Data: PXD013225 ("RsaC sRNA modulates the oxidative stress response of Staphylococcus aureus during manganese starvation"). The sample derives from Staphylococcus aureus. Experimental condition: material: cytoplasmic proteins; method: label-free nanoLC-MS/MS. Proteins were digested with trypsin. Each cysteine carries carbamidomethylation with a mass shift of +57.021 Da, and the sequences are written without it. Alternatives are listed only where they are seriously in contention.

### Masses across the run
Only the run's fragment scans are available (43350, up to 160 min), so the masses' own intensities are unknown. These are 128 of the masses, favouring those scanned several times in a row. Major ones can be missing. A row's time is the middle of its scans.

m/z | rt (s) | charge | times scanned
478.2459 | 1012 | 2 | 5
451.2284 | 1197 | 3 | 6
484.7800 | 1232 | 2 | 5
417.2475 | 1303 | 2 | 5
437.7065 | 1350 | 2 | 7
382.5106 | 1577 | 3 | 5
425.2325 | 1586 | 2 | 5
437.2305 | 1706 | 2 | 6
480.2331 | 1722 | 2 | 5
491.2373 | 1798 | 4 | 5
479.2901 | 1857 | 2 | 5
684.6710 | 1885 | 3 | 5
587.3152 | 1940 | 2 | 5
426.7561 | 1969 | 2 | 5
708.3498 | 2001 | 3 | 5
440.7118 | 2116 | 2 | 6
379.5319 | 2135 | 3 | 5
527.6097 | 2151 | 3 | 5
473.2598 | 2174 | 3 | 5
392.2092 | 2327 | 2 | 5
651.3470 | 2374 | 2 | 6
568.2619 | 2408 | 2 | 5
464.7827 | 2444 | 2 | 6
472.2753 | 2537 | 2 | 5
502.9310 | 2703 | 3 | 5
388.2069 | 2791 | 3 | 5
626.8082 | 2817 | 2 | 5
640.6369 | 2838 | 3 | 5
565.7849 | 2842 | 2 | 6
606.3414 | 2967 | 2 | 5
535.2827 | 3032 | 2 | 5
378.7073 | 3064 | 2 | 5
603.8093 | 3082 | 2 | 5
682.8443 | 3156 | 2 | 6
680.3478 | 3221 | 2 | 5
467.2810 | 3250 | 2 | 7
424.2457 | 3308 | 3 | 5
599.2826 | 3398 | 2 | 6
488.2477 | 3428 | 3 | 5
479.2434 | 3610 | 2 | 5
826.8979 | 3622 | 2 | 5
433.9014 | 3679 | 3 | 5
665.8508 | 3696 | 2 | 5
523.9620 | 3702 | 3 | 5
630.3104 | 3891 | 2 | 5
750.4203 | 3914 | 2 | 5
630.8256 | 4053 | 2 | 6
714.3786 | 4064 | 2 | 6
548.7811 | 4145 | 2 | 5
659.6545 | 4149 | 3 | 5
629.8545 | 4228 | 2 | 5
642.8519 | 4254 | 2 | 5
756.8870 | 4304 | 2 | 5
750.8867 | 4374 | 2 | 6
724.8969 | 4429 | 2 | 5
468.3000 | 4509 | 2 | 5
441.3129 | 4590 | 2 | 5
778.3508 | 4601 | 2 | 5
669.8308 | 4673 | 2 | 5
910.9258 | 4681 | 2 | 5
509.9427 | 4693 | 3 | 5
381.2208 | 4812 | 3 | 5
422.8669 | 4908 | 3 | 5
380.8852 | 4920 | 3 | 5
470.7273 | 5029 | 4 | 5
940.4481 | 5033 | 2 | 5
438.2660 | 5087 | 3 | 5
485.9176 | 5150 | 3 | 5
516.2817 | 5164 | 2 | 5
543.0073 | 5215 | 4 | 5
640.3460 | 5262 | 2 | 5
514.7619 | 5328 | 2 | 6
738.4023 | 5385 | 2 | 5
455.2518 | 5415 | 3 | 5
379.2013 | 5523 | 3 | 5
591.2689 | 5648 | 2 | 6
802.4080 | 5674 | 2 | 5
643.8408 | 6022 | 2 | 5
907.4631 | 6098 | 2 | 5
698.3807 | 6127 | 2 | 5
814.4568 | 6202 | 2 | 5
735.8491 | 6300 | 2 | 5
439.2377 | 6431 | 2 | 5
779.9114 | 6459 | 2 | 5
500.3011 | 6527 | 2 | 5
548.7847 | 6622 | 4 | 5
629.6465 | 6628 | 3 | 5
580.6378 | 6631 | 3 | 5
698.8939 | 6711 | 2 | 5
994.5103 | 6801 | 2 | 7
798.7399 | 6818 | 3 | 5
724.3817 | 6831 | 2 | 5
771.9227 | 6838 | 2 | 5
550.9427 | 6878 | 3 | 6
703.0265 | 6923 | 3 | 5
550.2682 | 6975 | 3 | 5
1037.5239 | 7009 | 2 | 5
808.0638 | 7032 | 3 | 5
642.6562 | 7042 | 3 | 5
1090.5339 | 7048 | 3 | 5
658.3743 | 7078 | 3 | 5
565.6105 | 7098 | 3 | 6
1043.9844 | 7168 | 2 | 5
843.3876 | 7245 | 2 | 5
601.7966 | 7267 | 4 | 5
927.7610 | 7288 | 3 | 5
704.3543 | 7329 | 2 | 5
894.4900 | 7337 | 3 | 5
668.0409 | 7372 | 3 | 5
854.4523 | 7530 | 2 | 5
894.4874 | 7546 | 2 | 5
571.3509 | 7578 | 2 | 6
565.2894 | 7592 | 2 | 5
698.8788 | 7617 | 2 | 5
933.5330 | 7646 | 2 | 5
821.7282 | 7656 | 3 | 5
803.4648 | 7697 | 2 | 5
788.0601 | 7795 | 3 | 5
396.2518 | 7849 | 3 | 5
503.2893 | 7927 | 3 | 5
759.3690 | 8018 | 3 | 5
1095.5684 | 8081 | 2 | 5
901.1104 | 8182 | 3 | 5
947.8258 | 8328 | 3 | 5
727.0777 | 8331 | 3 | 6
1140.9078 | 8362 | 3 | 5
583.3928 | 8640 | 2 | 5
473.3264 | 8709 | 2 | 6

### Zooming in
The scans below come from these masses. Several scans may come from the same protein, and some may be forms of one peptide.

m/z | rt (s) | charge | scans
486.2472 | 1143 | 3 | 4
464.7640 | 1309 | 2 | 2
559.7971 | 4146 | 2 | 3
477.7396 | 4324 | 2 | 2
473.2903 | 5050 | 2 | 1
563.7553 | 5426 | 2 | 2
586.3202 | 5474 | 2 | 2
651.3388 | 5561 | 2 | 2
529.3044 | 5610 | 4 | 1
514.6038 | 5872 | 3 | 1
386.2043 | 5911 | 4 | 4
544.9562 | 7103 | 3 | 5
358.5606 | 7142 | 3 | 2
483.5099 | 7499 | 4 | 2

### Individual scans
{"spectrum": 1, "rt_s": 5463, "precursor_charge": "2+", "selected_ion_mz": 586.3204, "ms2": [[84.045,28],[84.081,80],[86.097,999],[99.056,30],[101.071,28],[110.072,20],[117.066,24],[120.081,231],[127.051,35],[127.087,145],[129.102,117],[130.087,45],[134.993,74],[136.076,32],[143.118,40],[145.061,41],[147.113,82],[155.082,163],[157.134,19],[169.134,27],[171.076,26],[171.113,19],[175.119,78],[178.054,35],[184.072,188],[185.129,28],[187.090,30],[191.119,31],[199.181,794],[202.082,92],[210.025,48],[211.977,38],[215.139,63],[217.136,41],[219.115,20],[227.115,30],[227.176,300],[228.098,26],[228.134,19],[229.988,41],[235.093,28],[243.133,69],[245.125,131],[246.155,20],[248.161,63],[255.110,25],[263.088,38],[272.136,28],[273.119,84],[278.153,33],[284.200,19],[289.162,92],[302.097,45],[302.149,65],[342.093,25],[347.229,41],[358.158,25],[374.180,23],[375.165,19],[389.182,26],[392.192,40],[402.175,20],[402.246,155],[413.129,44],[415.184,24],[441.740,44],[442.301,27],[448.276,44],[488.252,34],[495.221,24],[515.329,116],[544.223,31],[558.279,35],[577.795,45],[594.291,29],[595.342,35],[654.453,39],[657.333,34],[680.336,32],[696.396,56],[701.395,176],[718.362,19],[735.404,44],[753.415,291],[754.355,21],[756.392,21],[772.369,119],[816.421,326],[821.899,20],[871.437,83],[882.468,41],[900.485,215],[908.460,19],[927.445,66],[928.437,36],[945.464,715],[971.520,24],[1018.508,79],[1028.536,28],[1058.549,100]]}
Matched peaks:
175.119	y1 +R
289.162	y2 +N
402.246	y3 +I
515.329	y4 +L
701.395	y6 +DA
816.421	y7 +D
945.464	y8 +E
1058.549	y9 +L
227.176	b2 +LL
272.136	y2-NH3
927.445	y8-H2O
928.437	y8-NH3
199.181	a2
157.134	int(AL-CO)
185.129	int(AL)
215.139	int(LE-CO)
228.134	int(IN)
243.133	int(LE)
302.097	int(DDA)
358.158	int(LED)
415.184	int(DDAL)
84.045	imm. E-H2O
86.097	imm. L/I
Peptide call: LLEDDALINR (confidence 99%)
Protein: Dihydroorotate dehydrogenase (quinone) (TMSFP482_24490, A0A5S9EUP2)
Apparently also in the isolation window: GSGAFGTFTVTK (2+, m/z 586.80): b2 145.061, y1 147.113, b3 202.082, y2 248.161, b4 273.119, y3 347.229, y4 448.276, y5 595.342, y6 696.396, y7 753.415, y8 900.485, y9 971.520, y10 1028.536

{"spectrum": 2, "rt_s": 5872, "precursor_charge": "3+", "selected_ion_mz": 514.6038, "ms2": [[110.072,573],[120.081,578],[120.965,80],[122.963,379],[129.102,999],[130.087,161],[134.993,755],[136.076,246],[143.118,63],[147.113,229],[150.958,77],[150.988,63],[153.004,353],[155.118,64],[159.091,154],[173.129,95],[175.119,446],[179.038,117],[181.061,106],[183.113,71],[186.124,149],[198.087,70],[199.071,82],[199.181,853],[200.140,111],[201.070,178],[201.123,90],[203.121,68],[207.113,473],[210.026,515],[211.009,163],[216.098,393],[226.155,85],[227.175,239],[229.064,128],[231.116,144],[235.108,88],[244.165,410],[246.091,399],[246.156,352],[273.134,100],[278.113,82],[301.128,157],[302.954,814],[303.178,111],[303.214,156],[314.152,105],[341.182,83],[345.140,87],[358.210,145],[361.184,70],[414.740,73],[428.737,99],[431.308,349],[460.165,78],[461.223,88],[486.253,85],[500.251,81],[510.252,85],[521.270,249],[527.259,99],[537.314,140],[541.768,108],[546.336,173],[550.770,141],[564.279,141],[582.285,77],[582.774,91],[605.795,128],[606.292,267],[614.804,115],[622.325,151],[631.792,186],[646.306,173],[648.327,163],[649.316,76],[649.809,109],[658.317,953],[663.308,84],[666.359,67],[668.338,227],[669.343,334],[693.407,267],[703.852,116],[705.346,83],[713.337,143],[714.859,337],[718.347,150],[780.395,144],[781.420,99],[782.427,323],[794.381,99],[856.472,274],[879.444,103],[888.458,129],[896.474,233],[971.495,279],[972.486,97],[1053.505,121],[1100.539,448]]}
Matched peaks:
175.119	y1 +R
303.214	y2 +K
431.308	y3 +K
546.336	y4 +D
693.407	y5 +F
856.472	y6 +Y
428.737	y6(2+)
971.495	y7 +D
486.253	y7(2+)
1100.539	y8 +E
550.770	y8(2+)
614.804	y9(2+) +Q
658.317	y10(2+) +S
714.859	y11(2+) +L
227.175	b2 +IL
541.768	y8-H2O(2+)
605.795	y9-H2O(2+)
606.292	y9-NH3(2+)
649.316	y10-H2O(2+)
649.809	y10-NH3(2+)
199.181	a2
345.140	int(SQE)
460.165	int(SQED)
120.081	imm. F
136.076	imm. Y
Peptide call: ILSQEDYFDKKR (confidence 99%)
Protein: Transcriptional regulator SarA (sarA, P0C1U6)
Apparently also in the isolation window: HYGGLQGLNKDDAR (3+, m/z 515.26): y2 246.156, b2 301.128, y3 361.184, b7 713.337, y6 718.347, y8 888.458

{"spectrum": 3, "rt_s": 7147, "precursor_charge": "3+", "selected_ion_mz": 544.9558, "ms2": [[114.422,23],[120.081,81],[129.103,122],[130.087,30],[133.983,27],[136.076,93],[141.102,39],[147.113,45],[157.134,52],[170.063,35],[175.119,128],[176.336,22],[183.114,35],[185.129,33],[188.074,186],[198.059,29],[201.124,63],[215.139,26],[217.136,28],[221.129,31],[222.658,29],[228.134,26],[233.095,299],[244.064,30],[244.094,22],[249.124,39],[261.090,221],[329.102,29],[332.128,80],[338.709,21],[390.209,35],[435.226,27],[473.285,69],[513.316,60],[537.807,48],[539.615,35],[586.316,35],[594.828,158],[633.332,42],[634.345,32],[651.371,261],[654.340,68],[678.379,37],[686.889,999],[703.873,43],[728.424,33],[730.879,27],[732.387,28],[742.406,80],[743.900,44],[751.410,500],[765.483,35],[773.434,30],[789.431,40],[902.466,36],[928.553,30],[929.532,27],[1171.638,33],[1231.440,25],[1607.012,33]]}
Matched peaks:
175.119	y1 +R
513.316	y4 +PQL
473.285	y7(2+) +YIR
537.807	y8(2+) +E
594.828	y9(2+) +N
651.371	y10(2+) +L
686.889	y11(2+) +A
751.410	y12(2+) +E
261.090	b2 +ME
332.128	b3 +A
586.316	y9-NH3(2+)
678.379	y11-NH3(2+)
742.406	y12-H2O(2+)
233.095	a2
157.134	int(AL-CO)
185.129	int(AL)
228.134	int(LN)
244.094	int(NE)
136.076	imm. Y
Peptide call: MEALNEYIRPQLR (confidence 99%)
Protein: UPF0637 protein ACR79_03995 (ACR79_03995, A0A0D6GKV9)

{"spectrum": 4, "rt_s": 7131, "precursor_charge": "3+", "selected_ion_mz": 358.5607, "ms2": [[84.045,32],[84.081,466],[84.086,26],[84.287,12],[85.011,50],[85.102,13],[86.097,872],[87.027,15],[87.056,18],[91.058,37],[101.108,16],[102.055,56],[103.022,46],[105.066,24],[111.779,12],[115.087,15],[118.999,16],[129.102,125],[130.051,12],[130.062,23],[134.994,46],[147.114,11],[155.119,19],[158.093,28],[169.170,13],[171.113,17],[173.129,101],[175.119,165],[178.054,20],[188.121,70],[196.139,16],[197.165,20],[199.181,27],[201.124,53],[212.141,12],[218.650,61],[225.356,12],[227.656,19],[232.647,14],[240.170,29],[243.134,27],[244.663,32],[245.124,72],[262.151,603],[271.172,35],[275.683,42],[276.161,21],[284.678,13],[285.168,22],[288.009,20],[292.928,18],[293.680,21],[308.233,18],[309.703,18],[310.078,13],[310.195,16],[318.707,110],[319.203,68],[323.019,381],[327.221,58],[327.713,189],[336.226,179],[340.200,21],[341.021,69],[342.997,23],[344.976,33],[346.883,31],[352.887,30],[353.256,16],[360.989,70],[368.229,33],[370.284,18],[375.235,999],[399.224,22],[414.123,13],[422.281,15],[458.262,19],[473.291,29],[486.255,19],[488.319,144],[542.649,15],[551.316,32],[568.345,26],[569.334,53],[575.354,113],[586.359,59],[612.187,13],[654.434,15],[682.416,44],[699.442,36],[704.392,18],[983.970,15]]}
Matched peaks:
175.119	y1 +R
262.151	y2 +S
375.235	y3 +L
188.121	y3(2+)
488.319	y4 +L
244.663	y4(2+)
575.354	y5 +S
704.392	y6 +E
473.291	y8(2+) +KI
129.102	b2(2+) +KK
370.284	b3 +I
586.359	b5 +ES
293.680	b5(2+)
699.442	b6 +L
158.093	y1-NH3
245.124	y2-NH3
240.170	b2-NH3
353.256	b3-NH3
568.345	b5-H2O
569.334	b5-NH3
284.678	b5-H2O(2+)
285.168	b5-NH3(2+)
682.416	b6-NH3
101.108	a1
352.887	parent-NH3(3+)
173.129	int(SL-CO)
201.124	int(SL)
243.134	int(IE)
458.262	int(KIES)
84.045	imm. E-H2O
84.081	imm. K-NH3
86.097	imm. L/I
102.055	imm. E
Peptide call: KKIESLLSR (confidence 99%)
Protein: Transcriptional regulator SarA (sarA, P0C1U6)

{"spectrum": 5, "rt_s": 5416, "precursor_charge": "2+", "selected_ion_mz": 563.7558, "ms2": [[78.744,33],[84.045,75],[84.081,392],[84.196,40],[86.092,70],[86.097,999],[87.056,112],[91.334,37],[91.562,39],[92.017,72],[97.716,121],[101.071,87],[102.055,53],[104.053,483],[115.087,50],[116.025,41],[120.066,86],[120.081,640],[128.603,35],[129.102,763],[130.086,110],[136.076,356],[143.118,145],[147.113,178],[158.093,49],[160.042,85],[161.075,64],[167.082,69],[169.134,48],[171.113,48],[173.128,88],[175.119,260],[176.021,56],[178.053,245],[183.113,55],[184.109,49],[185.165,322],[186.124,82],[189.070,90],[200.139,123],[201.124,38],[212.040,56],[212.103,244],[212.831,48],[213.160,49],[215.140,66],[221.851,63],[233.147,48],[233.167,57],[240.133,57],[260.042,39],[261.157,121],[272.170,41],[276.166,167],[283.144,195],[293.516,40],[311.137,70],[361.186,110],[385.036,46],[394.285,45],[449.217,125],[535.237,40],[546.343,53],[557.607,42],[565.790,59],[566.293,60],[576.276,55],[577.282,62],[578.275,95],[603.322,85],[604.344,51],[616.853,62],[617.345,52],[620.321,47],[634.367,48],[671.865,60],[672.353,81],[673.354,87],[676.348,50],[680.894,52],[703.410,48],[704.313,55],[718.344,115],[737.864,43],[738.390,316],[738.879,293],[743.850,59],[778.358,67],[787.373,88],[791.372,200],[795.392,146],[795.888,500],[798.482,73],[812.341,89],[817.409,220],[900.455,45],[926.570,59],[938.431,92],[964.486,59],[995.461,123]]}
Matched peaks:
147.113	y1 +K
261.157	y2 +N
449.217	y4 +GM
676.348	y6 +NI
791.372	y7 +N(+0.98)
938.431	y8 +F
995.461	y9 +G
189.070	b2 +MG
129.102	y1-H2O
130.086	y1-NH3
161.075	a2
84.081	imm. K-NH3
86.097	imm. L/I
87.056	imm. N
104.053	imm. M
120.081	imm. F
Peptide call: MGFN(+0.98)NIGMNK (confidence 90%)
Protein: Dihydroorotate dehydrogenase (quinone) (TMSFP482_24490, A0A5S9EUP2)

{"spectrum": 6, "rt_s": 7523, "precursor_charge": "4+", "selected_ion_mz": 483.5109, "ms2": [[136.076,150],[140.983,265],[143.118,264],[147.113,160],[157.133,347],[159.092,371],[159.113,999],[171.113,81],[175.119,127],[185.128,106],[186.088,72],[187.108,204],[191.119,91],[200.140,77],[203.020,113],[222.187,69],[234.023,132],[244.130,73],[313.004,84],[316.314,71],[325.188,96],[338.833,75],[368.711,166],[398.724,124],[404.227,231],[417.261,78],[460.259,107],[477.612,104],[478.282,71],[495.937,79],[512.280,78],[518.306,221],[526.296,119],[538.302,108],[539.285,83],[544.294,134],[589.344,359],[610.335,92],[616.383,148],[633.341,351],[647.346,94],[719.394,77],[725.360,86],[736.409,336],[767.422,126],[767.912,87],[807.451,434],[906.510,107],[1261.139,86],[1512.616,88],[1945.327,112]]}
Matched peaks:
175.119	y1 +R
417.261	y3 +NK
518.306	y4 +T
589.344	y5 +A
736.409	y6 +F
368.711	y6(2+)
807.451	y7 +A
404.227	y7(2+)
906.510	y8 +V
767.422	y13(2+)
544.294	y14(3+) +P
187.108	b2 +SV
719.394	y6-NH3
159.113	a2
143.118	int(VA-CO)
171.113	int(VA)
244.130	int(KD)
539.285	int(PPKDT)
725.360	int(PPKDTW)
159.092	imm. W
Peptide call: SVNPPKDTWVAFATNKR (confidence 99%)
Protein: UPF0637 protein ACR79_03995 (ACR79_03995, A0A0D6GKV9)

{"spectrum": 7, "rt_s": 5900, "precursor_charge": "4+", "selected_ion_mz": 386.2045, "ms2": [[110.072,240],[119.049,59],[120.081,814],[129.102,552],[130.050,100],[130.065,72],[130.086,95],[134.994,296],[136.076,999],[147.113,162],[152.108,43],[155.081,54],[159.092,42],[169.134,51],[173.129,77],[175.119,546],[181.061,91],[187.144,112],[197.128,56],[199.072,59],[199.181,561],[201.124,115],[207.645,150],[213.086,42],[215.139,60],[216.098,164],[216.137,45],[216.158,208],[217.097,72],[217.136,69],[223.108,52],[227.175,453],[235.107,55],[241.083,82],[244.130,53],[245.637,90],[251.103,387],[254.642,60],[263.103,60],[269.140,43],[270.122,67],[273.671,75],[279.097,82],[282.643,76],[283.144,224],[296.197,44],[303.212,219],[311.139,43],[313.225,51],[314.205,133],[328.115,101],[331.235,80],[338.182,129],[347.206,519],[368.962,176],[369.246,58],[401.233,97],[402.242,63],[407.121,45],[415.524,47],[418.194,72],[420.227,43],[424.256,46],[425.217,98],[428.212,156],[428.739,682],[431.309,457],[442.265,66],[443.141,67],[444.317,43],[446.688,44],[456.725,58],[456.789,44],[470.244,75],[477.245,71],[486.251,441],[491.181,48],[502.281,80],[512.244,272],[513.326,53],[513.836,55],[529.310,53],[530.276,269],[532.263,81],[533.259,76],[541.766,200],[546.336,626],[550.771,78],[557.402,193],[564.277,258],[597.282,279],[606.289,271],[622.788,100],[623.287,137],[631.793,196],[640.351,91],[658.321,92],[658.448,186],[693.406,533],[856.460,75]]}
The same neutral mass as scan 2, at another charge and at about the same time. Shared peaks include that scan's y3, y4, y5, y6, y6(2+), y7(2+), y8(2+) and y10(2+).
Matched peaks:
175.119	y1 +R
303.212	y2 +K
152.108	y2(2+)
431.309	y3 +K
216.158	y3(2+)
546.336	y4 +D
273.671	y4(2+)
693.406	y5 +F
347.206	y5(2+)
856.460	y6 +Y
428.739	y6(2+)
486.251	y7(2+) +D
550.771	y8(2+) +E
658.321	y10(2+) +SQ
227.175	b2 +IL
314.205	b3 +S
442.265	b4 +Q
207.645	y3-NH3(2+)
529.310	y4-NH3
420.227	y6-NH3(2+)
477.245	y7-H2O(2+)
541.766	y8-H2O(2+)
606.289	y9-NH3(2+)
296.197	b3-H2O
424.256	b4-H2O
199.181	a2
173.129	int(LS-CO)
201.124	int(LS)
216.098	int(SQ)
235.107	int(FD-CO)
244.130	int(DK)
251.103	int(DY-CO)
263.103	int(FD)
279.097	int(DY)
283.144	int(YF-CO)
311.139	int(YF)
120.081	imm. F
136.076	imm. Y
Peptide call: ILSQEDYFDKKR (confidence 99%)
Protein: Transcriptional regulator SarA (sarA, P0C1U6)

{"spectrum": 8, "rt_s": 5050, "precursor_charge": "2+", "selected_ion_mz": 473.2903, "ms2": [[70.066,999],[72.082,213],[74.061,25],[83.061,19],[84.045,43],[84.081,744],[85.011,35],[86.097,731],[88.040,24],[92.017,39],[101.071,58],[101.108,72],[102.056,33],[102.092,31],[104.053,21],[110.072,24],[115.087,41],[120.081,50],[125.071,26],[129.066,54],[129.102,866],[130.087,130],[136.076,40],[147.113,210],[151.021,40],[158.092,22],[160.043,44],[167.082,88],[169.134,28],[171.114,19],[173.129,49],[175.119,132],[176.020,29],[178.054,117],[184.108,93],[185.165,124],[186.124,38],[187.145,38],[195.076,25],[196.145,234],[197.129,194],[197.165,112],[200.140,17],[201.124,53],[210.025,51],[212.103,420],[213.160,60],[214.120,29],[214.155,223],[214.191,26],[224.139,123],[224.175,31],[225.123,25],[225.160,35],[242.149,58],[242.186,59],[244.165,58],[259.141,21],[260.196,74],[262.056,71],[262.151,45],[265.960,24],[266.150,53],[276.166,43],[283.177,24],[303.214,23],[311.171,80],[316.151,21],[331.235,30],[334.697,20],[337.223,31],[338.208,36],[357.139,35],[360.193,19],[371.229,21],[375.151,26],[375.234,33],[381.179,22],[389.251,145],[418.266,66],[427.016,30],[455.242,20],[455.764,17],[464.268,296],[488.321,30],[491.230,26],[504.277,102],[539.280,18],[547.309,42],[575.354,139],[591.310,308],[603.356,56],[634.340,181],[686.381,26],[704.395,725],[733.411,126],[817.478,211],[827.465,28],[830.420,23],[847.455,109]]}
Compared with scan 4, the neutral mass is about 128.09 Da lighter. Recurring here: that scan's y1, y2, y3, y4, y5 and y6. Shifted by that mass: that scan's b3 to 242.186 (b2 here).
Matched peaks:
175.119	y1 +R
262.151	y2 +S
375.234	y3 +L
488.321	y4 +L
575.354	y5 +S
704.395	y6 +E
817.478	y7 +I
242.186	b2 +KI
371.229	b3 +E
158.092	y1-NH3
686.381	y6-H2O
224.175	b2-H2O
225.160	b2-NH3
101.108	a1
214.191	a2
84.045	imm. E-H2O
84.081	imm. K-NH3
86.097	imm. L/I
102.056	imm. E
Peptide call: KIESLLSR (confidence 99%)
Protein: Transcriptional regulator SarA (sarA, P0C1U6)

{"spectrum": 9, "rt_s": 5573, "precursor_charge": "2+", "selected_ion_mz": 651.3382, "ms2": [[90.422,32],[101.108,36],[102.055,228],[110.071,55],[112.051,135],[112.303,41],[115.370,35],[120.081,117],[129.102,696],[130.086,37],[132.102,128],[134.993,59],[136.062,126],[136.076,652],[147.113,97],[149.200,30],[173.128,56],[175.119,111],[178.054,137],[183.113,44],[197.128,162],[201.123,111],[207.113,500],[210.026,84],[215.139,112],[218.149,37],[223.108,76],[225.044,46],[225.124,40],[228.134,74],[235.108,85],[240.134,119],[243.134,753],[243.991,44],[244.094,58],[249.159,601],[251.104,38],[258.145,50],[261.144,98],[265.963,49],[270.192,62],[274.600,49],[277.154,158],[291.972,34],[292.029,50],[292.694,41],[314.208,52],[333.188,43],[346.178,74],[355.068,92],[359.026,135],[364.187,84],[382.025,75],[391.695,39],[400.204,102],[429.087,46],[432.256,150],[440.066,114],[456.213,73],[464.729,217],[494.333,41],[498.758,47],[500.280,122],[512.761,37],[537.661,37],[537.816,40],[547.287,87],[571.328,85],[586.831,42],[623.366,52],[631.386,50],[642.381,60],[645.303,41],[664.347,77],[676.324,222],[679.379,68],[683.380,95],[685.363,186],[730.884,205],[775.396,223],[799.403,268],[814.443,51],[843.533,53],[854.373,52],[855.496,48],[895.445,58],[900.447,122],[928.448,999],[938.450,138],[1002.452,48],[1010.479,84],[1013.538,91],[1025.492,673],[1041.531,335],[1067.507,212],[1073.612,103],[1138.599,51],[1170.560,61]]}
Matched peaks:
132.102	y1 +L
261.144	y2 +E
270.192	b2 +RI
500.280	b4 +TE
571.328	b5 +A
685.363	b6 +N
799.403	b7 +N
400.204	b7(2+)
928.448	b8 +E
464.729	b8(2+)
1041.531	b9 +I
1170.560	b10 +E
243.134	y2-H2O
277.154	b5-H2O(2+)
391.695	b7-NH3(2+)
456.213	b8-NH3(2+)
512.761	b9-NH3(2+)
900.447	a8
1013.538	a9
102.055	imm. E
Peptide call: RITEANNEIEL (confidence 99%)
Protein: Transcriptional regulator SarA (sarA, P0C1U6)
Apparently also in the isolation window: YLSYVEDVGTR (2+, m/z 651.32): y1 175.119, y3 333.188, b3 364.187, y4 432.256, y5 547.287, y6 676.324, y7 775.396, y9 1025.492

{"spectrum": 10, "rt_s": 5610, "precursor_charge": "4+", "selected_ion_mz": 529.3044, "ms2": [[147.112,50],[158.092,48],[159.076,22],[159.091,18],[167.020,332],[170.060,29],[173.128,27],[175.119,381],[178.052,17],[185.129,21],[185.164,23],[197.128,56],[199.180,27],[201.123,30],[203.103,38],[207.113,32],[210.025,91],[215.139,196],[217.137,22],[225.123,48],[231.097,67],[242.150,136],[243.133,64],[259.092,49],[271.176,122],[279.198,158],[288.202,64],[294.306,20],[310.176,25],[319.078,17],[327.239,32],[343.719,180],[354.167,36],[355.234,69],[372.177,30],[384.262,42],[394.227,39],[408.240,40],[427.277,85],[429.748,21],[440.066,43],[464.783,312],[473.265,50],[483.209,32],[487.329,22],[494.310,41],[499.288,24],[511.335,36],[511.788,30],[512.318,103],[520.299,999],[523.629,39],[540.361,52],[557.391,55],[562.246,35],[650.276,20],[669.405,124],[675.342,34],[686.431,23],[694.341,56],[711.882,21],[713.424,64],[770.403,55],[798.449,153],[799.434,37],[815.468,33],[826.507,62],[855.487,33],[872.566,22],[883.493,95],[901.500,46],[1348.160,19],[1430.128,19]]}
Matched peaks: no ion series assigned
Peptide call: no reliable match

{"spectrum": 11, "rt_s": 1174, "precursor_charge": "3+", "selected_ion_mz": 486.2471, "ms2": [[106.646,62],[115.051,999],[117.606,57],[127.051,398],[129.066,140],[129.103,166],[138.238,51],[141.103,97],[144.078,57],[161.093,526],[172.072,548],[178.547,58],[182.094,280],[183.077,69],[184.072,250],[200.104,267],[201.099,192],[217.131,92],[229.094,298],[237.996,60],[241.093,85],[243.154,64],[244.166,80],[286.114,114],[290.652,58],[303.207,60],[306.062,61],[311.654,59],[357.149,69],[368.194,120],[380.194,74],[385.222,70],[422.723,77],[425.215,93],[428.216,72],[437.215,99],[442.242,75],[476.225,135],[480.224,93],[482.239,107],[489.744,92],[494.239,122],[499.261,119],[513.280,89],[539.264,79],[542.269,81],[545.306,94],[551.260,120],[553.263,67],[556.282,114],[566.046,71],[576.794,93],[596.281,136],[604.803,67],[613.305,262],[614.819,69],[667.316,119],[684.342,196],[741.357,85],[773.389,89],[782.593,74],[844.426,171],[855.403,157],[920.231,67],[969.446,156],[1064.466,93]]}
Matched peaks: no ion series assigned
Peptide call: no confident match

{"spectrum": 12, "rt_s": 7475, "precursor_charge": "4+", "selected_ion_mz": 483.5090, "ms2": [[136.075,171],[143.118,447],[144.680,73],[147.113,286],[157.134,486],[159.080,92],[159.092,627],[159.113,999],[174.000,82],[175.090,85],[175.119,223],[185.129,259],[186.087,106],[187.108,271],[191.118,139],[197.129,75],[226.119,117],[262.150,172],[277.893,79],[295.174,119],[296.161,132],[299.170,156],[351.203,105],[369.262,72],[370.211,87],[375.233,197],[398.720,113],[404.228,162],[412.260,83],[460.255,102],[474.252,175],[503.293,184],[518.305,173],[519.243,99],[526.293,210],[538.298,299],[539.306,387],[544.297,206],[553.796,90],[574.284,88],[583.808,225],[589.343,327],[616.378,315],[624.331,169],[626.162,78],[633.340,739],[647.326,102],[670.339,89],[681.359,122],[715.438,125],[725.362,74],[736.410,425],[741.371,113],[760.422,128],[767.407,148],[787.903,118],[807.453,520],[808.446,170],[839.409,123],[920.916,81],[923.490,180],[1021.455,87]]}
Same precursor as scan 6. Recurring here: that scan's y1, y4, y5, y6, y7, y7(2+), y13(2+) and y14(3+).
Matched peaks:
175.119	y1 +R
518.305	y4 +TNK
589.343	y5 +A
295.174	y5(2+)
736.410	y6 +F
807.453	y7 +A
404.228	y7(2+)
767.407	y13(2+)
544.297	y14(3+) +P
187.108	b2 +SV
159.113	a2
725.362	int(PPKDTW)
159.092	imm. W
Peptide call: SVNPPKDTWVAFATNKR (confidence 99%)
Protein: UPF0637 protein ACR79_03995 (ACR79_03995, A0A0D6GKV9)

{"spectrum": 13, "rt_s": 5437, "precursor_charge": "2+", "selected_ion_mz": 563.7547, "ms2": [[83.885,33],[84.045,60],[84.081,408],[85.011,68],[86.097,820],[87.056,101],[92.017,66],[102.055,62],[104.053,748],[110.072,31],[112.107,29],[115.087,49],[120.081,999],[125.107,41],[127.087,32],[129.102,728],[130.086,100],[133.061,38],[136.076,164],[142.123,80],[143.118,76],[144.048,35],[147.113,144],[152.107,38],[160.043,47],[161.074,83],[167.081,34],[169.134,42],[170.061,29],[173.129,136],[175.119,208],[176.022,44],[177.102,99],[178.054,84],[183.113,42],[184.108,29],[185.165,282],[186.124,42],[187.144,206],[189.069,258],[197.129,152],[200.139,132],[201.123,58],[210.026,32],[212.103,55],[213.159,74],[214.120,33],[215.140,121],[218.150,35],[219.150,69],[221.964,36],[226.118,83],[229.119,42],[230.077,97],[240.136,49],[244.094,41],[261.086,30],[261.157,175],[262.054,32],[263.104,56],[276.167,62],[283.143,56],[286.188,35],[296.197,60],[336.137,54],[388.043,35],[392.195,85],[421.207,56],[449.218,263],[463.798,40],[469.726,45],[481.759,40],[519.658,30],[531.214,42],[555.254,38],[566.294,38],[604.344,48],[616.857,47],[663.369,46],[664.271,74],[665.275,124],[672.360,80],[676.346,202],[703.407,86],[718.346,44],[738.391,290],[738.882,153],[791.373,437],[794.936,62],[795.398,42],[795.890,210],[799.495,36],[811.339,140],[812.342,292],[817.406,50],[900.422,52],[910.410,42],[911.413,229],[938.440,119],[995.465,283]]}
The same precursor as scan 5 and at about the same time. The peaks in common include that scan's b2, y1, y2, y4, y6, y7, y8 and y9.
Matched peaks:
147.113	y1 +K
261.157	y2 +N
392.195	y3 +M
449.218	y4 +G
676.346	y6 +NI
791.373	y7 +N(+0.98)
938.440	y8 +F
469.726	y8(2+)
995.465	y9 +G
189.069	b2 +MG
336.137	b3 +F
129.102	y1-H2O
130.086	y1-NH3
161.074	a2
84.081	imm. K-NH3
86.097	imm. L/I
87.056	imm. N
104.053	imm. M
120.081	imm. F
Peptide call: MGFN(+0.98)NIGMNK (confidence 98%)
Protein: Dihydroorotate dehydrogenase (quinone) (TMSFP482_24490, A0A5S9EUP2)

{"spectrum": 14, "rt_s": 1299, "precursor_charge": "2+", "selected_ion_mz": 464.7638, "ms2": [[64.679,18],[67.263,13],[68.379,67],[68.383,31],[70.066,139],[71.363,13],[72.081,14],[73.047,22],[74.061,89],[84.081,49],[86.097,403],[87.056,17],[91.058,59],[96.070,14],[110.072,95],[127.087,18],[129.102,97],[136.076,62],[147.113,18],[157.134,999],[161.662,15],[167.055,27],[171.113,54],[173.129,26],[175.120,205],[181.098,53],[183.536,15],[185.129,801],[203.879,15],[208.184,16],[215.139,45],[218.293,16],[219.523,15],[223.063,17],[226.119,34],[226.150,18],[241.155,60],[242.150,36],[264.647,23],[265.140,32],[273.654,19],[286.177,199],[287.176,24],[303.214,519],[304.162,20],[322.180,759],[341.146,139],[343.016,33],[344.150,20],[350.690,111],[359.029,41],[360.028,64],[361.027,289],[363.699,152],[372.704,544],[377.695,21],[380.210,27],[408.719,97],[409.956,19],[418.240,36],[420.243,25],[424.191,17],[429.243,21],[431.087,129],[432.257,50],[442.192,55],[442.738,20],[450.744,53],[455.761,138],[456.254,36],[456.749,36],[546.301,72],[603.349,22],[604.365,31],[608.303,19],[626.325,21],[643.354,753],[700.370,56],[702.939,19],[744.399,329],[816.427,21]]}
Matched peaks:
175.120	y1 +R
303.214	y2 +K
418.240	y3 +D
546.301	y4 +Q
273.654	y4(2+)
643.354	y5 +P
322.180	y5(2+)
744.399	y6 +T
372.704	y6(2+)
429.243	y7(2+) +I
185.129	b2 +AI
286.177	b3 +T
264.647	y4-H2O(2+)
265.140	y4-NH3(2+)
363.699	y6-H2O(2+)
420.243	y7-H2O(2+)
608.303	b6-H2O
157.134	a2
455.761	parent-H2O(2+)
456.254	parent-NH3(2+)
215.139	int(IT)
226.119	int(PQ)
341.146	int(PQD)
442.192	int(TPQD)
70.066	imm. P
74.061	imm. T
84.081	imm. K-NH3
86.097	imm. L/I
Peptide call: AITPQDKR (confidence 99%)
Protein: UPF0637 protein ACR79_03995 (ACR79_03995, A0A0D6GKV9) (or a close relative)

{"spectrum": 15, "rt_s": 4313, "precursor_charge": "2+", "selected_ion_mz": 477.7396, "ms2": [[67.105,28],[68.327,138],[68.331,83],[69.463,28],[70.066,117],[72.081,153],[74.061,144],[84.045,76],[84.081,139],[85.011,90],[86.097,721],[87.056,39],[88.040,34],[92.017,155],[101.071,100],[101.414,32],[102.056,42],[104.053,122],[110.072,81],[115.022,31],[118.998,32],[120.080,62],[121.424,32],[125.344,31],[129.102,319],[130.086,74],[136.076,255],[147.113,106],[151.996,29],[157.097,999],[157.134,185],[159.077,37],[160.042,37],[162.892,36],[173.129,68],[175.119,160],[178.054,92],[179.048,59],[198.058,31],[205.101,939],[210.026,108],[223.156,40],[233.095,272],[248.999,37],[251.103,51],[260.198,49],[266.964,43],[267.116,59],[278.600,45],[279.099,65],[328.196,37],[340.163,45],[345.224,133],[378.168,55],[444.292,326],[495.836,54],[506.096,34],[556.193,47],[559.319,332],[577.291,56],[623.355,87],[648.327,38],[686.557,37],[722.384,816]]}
Matched peaks:
175.119	y1 +R
345.224	y3 +VA
444.292	y4 +V
559.319	y5 +D
722.384	y6 +Y
233.095	b2 +TM
328.196	y3-NH3
74.061	a1
205.101	a2
251.103	int(YD-CO)
279.099	int(YD)
378.168	int(YDV)
72.081	imm. V
88.040	imm. D
104.053	imm. M
136.076	imm. Y
Peptide call: TMYDVVAR (confidence 99%)
Protein: phosphoenolpyruvate--glycerone phosphotransferase (dhaL, A0A8G2I047)

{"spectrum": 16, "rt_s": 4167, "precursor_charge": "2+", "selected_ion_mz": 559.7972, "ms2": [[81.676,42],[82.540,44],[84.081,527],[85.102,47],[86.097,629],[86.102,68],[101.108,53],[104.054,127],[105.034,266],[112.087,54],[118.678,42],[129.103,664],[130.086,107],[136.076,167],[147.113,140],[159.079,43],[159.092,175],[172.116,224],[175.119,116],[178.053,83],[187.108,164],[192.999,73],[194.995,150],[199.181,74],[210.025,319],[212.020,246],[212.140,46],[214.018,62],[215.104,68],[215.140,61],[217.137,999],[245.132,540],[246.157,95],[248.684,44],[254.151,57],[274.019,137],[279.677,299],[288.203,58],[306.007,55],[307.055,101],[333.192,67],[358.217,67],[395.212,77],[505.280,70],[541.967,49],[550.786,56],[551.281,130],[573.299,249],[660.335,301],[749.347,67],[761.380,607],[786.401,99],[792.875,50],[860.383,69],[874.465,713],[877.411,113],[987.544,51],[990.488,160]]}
Matched peaks:
175.119	y1 +R
246.157	y2 +A
573.299	y5 +PTE
660.335	y6 +S
761.380	y7 +T
874.465	y8 +I
987.544	y9 +I
245.132	b2 +MI
358.217	b3 +I
217.137	a2
551.281	parent-NH3(2+)
215.140	int(IT)
86.097	imm. L/I
104.054	imm. M
112.087	imm. R-NH3
Peptide call: MIITSPTEAR (confidence 99%)
Protein: Antitoxin (relJ, A0AAN1ZQV3)
Apparently also in the isolation window: KLQEDATWK (2+, m/z 559.80): y1 147.113, y2 333.192, y4 505.280, y6 749.347, b7 786.401, y7 877.411, y8 990.488

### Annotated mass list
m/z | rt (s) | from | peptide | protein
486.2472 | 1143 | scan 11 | not assigned | -
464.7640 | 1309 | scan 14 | AITPQDKR | UPF0637 protein ACR79_03995 (A0A0D6GKV9) (or a close relative)
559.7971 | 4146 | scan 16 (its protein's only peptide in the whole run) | MIITSPTEAR | relJ (rests on one peptide)
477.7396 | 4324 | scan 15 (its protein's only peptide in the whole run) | TMYDVVAR | dhaL (rests on one peptide)
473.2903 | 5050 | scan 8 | KIESLLSR | sarA
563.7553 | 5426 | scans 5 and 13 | MGFN(+0.98)NIGMNK | Dihydroorotate dehydrogenase (quinone) (A0A5S9EUP2)
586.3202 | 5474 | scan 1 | LLEDDALINR | Dihydroorotate dehydrogenase (quinone) (A0A5S9EUP2)
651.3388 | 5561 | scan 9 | RITEANNEIEL | sarA
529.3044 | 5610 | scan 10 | not assigned | -
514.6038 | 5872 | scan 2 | ILSQEDYFDKKR | sarA
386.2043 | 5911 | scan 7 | ILSQEDYFDKKR | sarA
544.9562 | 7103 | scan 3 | MEALNEYIRPQLR | UPF0637 protein ACR79_03995 (A0A0D6GKV9)
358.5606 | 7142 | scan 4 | KKIESLLSR | sarA
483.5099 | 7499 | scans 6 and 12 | SVNPPKDTWVAFATNKR | UPF0637 protein ACR79_03995 (A0A0D6GKV9)

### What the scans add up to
- Scans 1, 5 and 13: 2 peptides of Dihydroorotate dehydrogenase (quinone) (TMSFP482_24490, A0A5S9EUP2). These scans cover residues 107-126 of its 354 residues.
- Scans 2, 4, 7, 8 and 9: 4 peptides of Transcriptional regulator SarA (sarA, P0C1U6). These scans cover residues 73-84, 102-110 and 114-124 of its 124 residues.
- Scans 3, 6, 12 and 14: 3 peptides of UPF0637 protein ACR79_03995 (ACR79_03995, A0A0D6GKV9). These scans cover residues 23-35, 64-80 and 173-180 of its 204 residues. 1 of the peptides could also come from a close relative.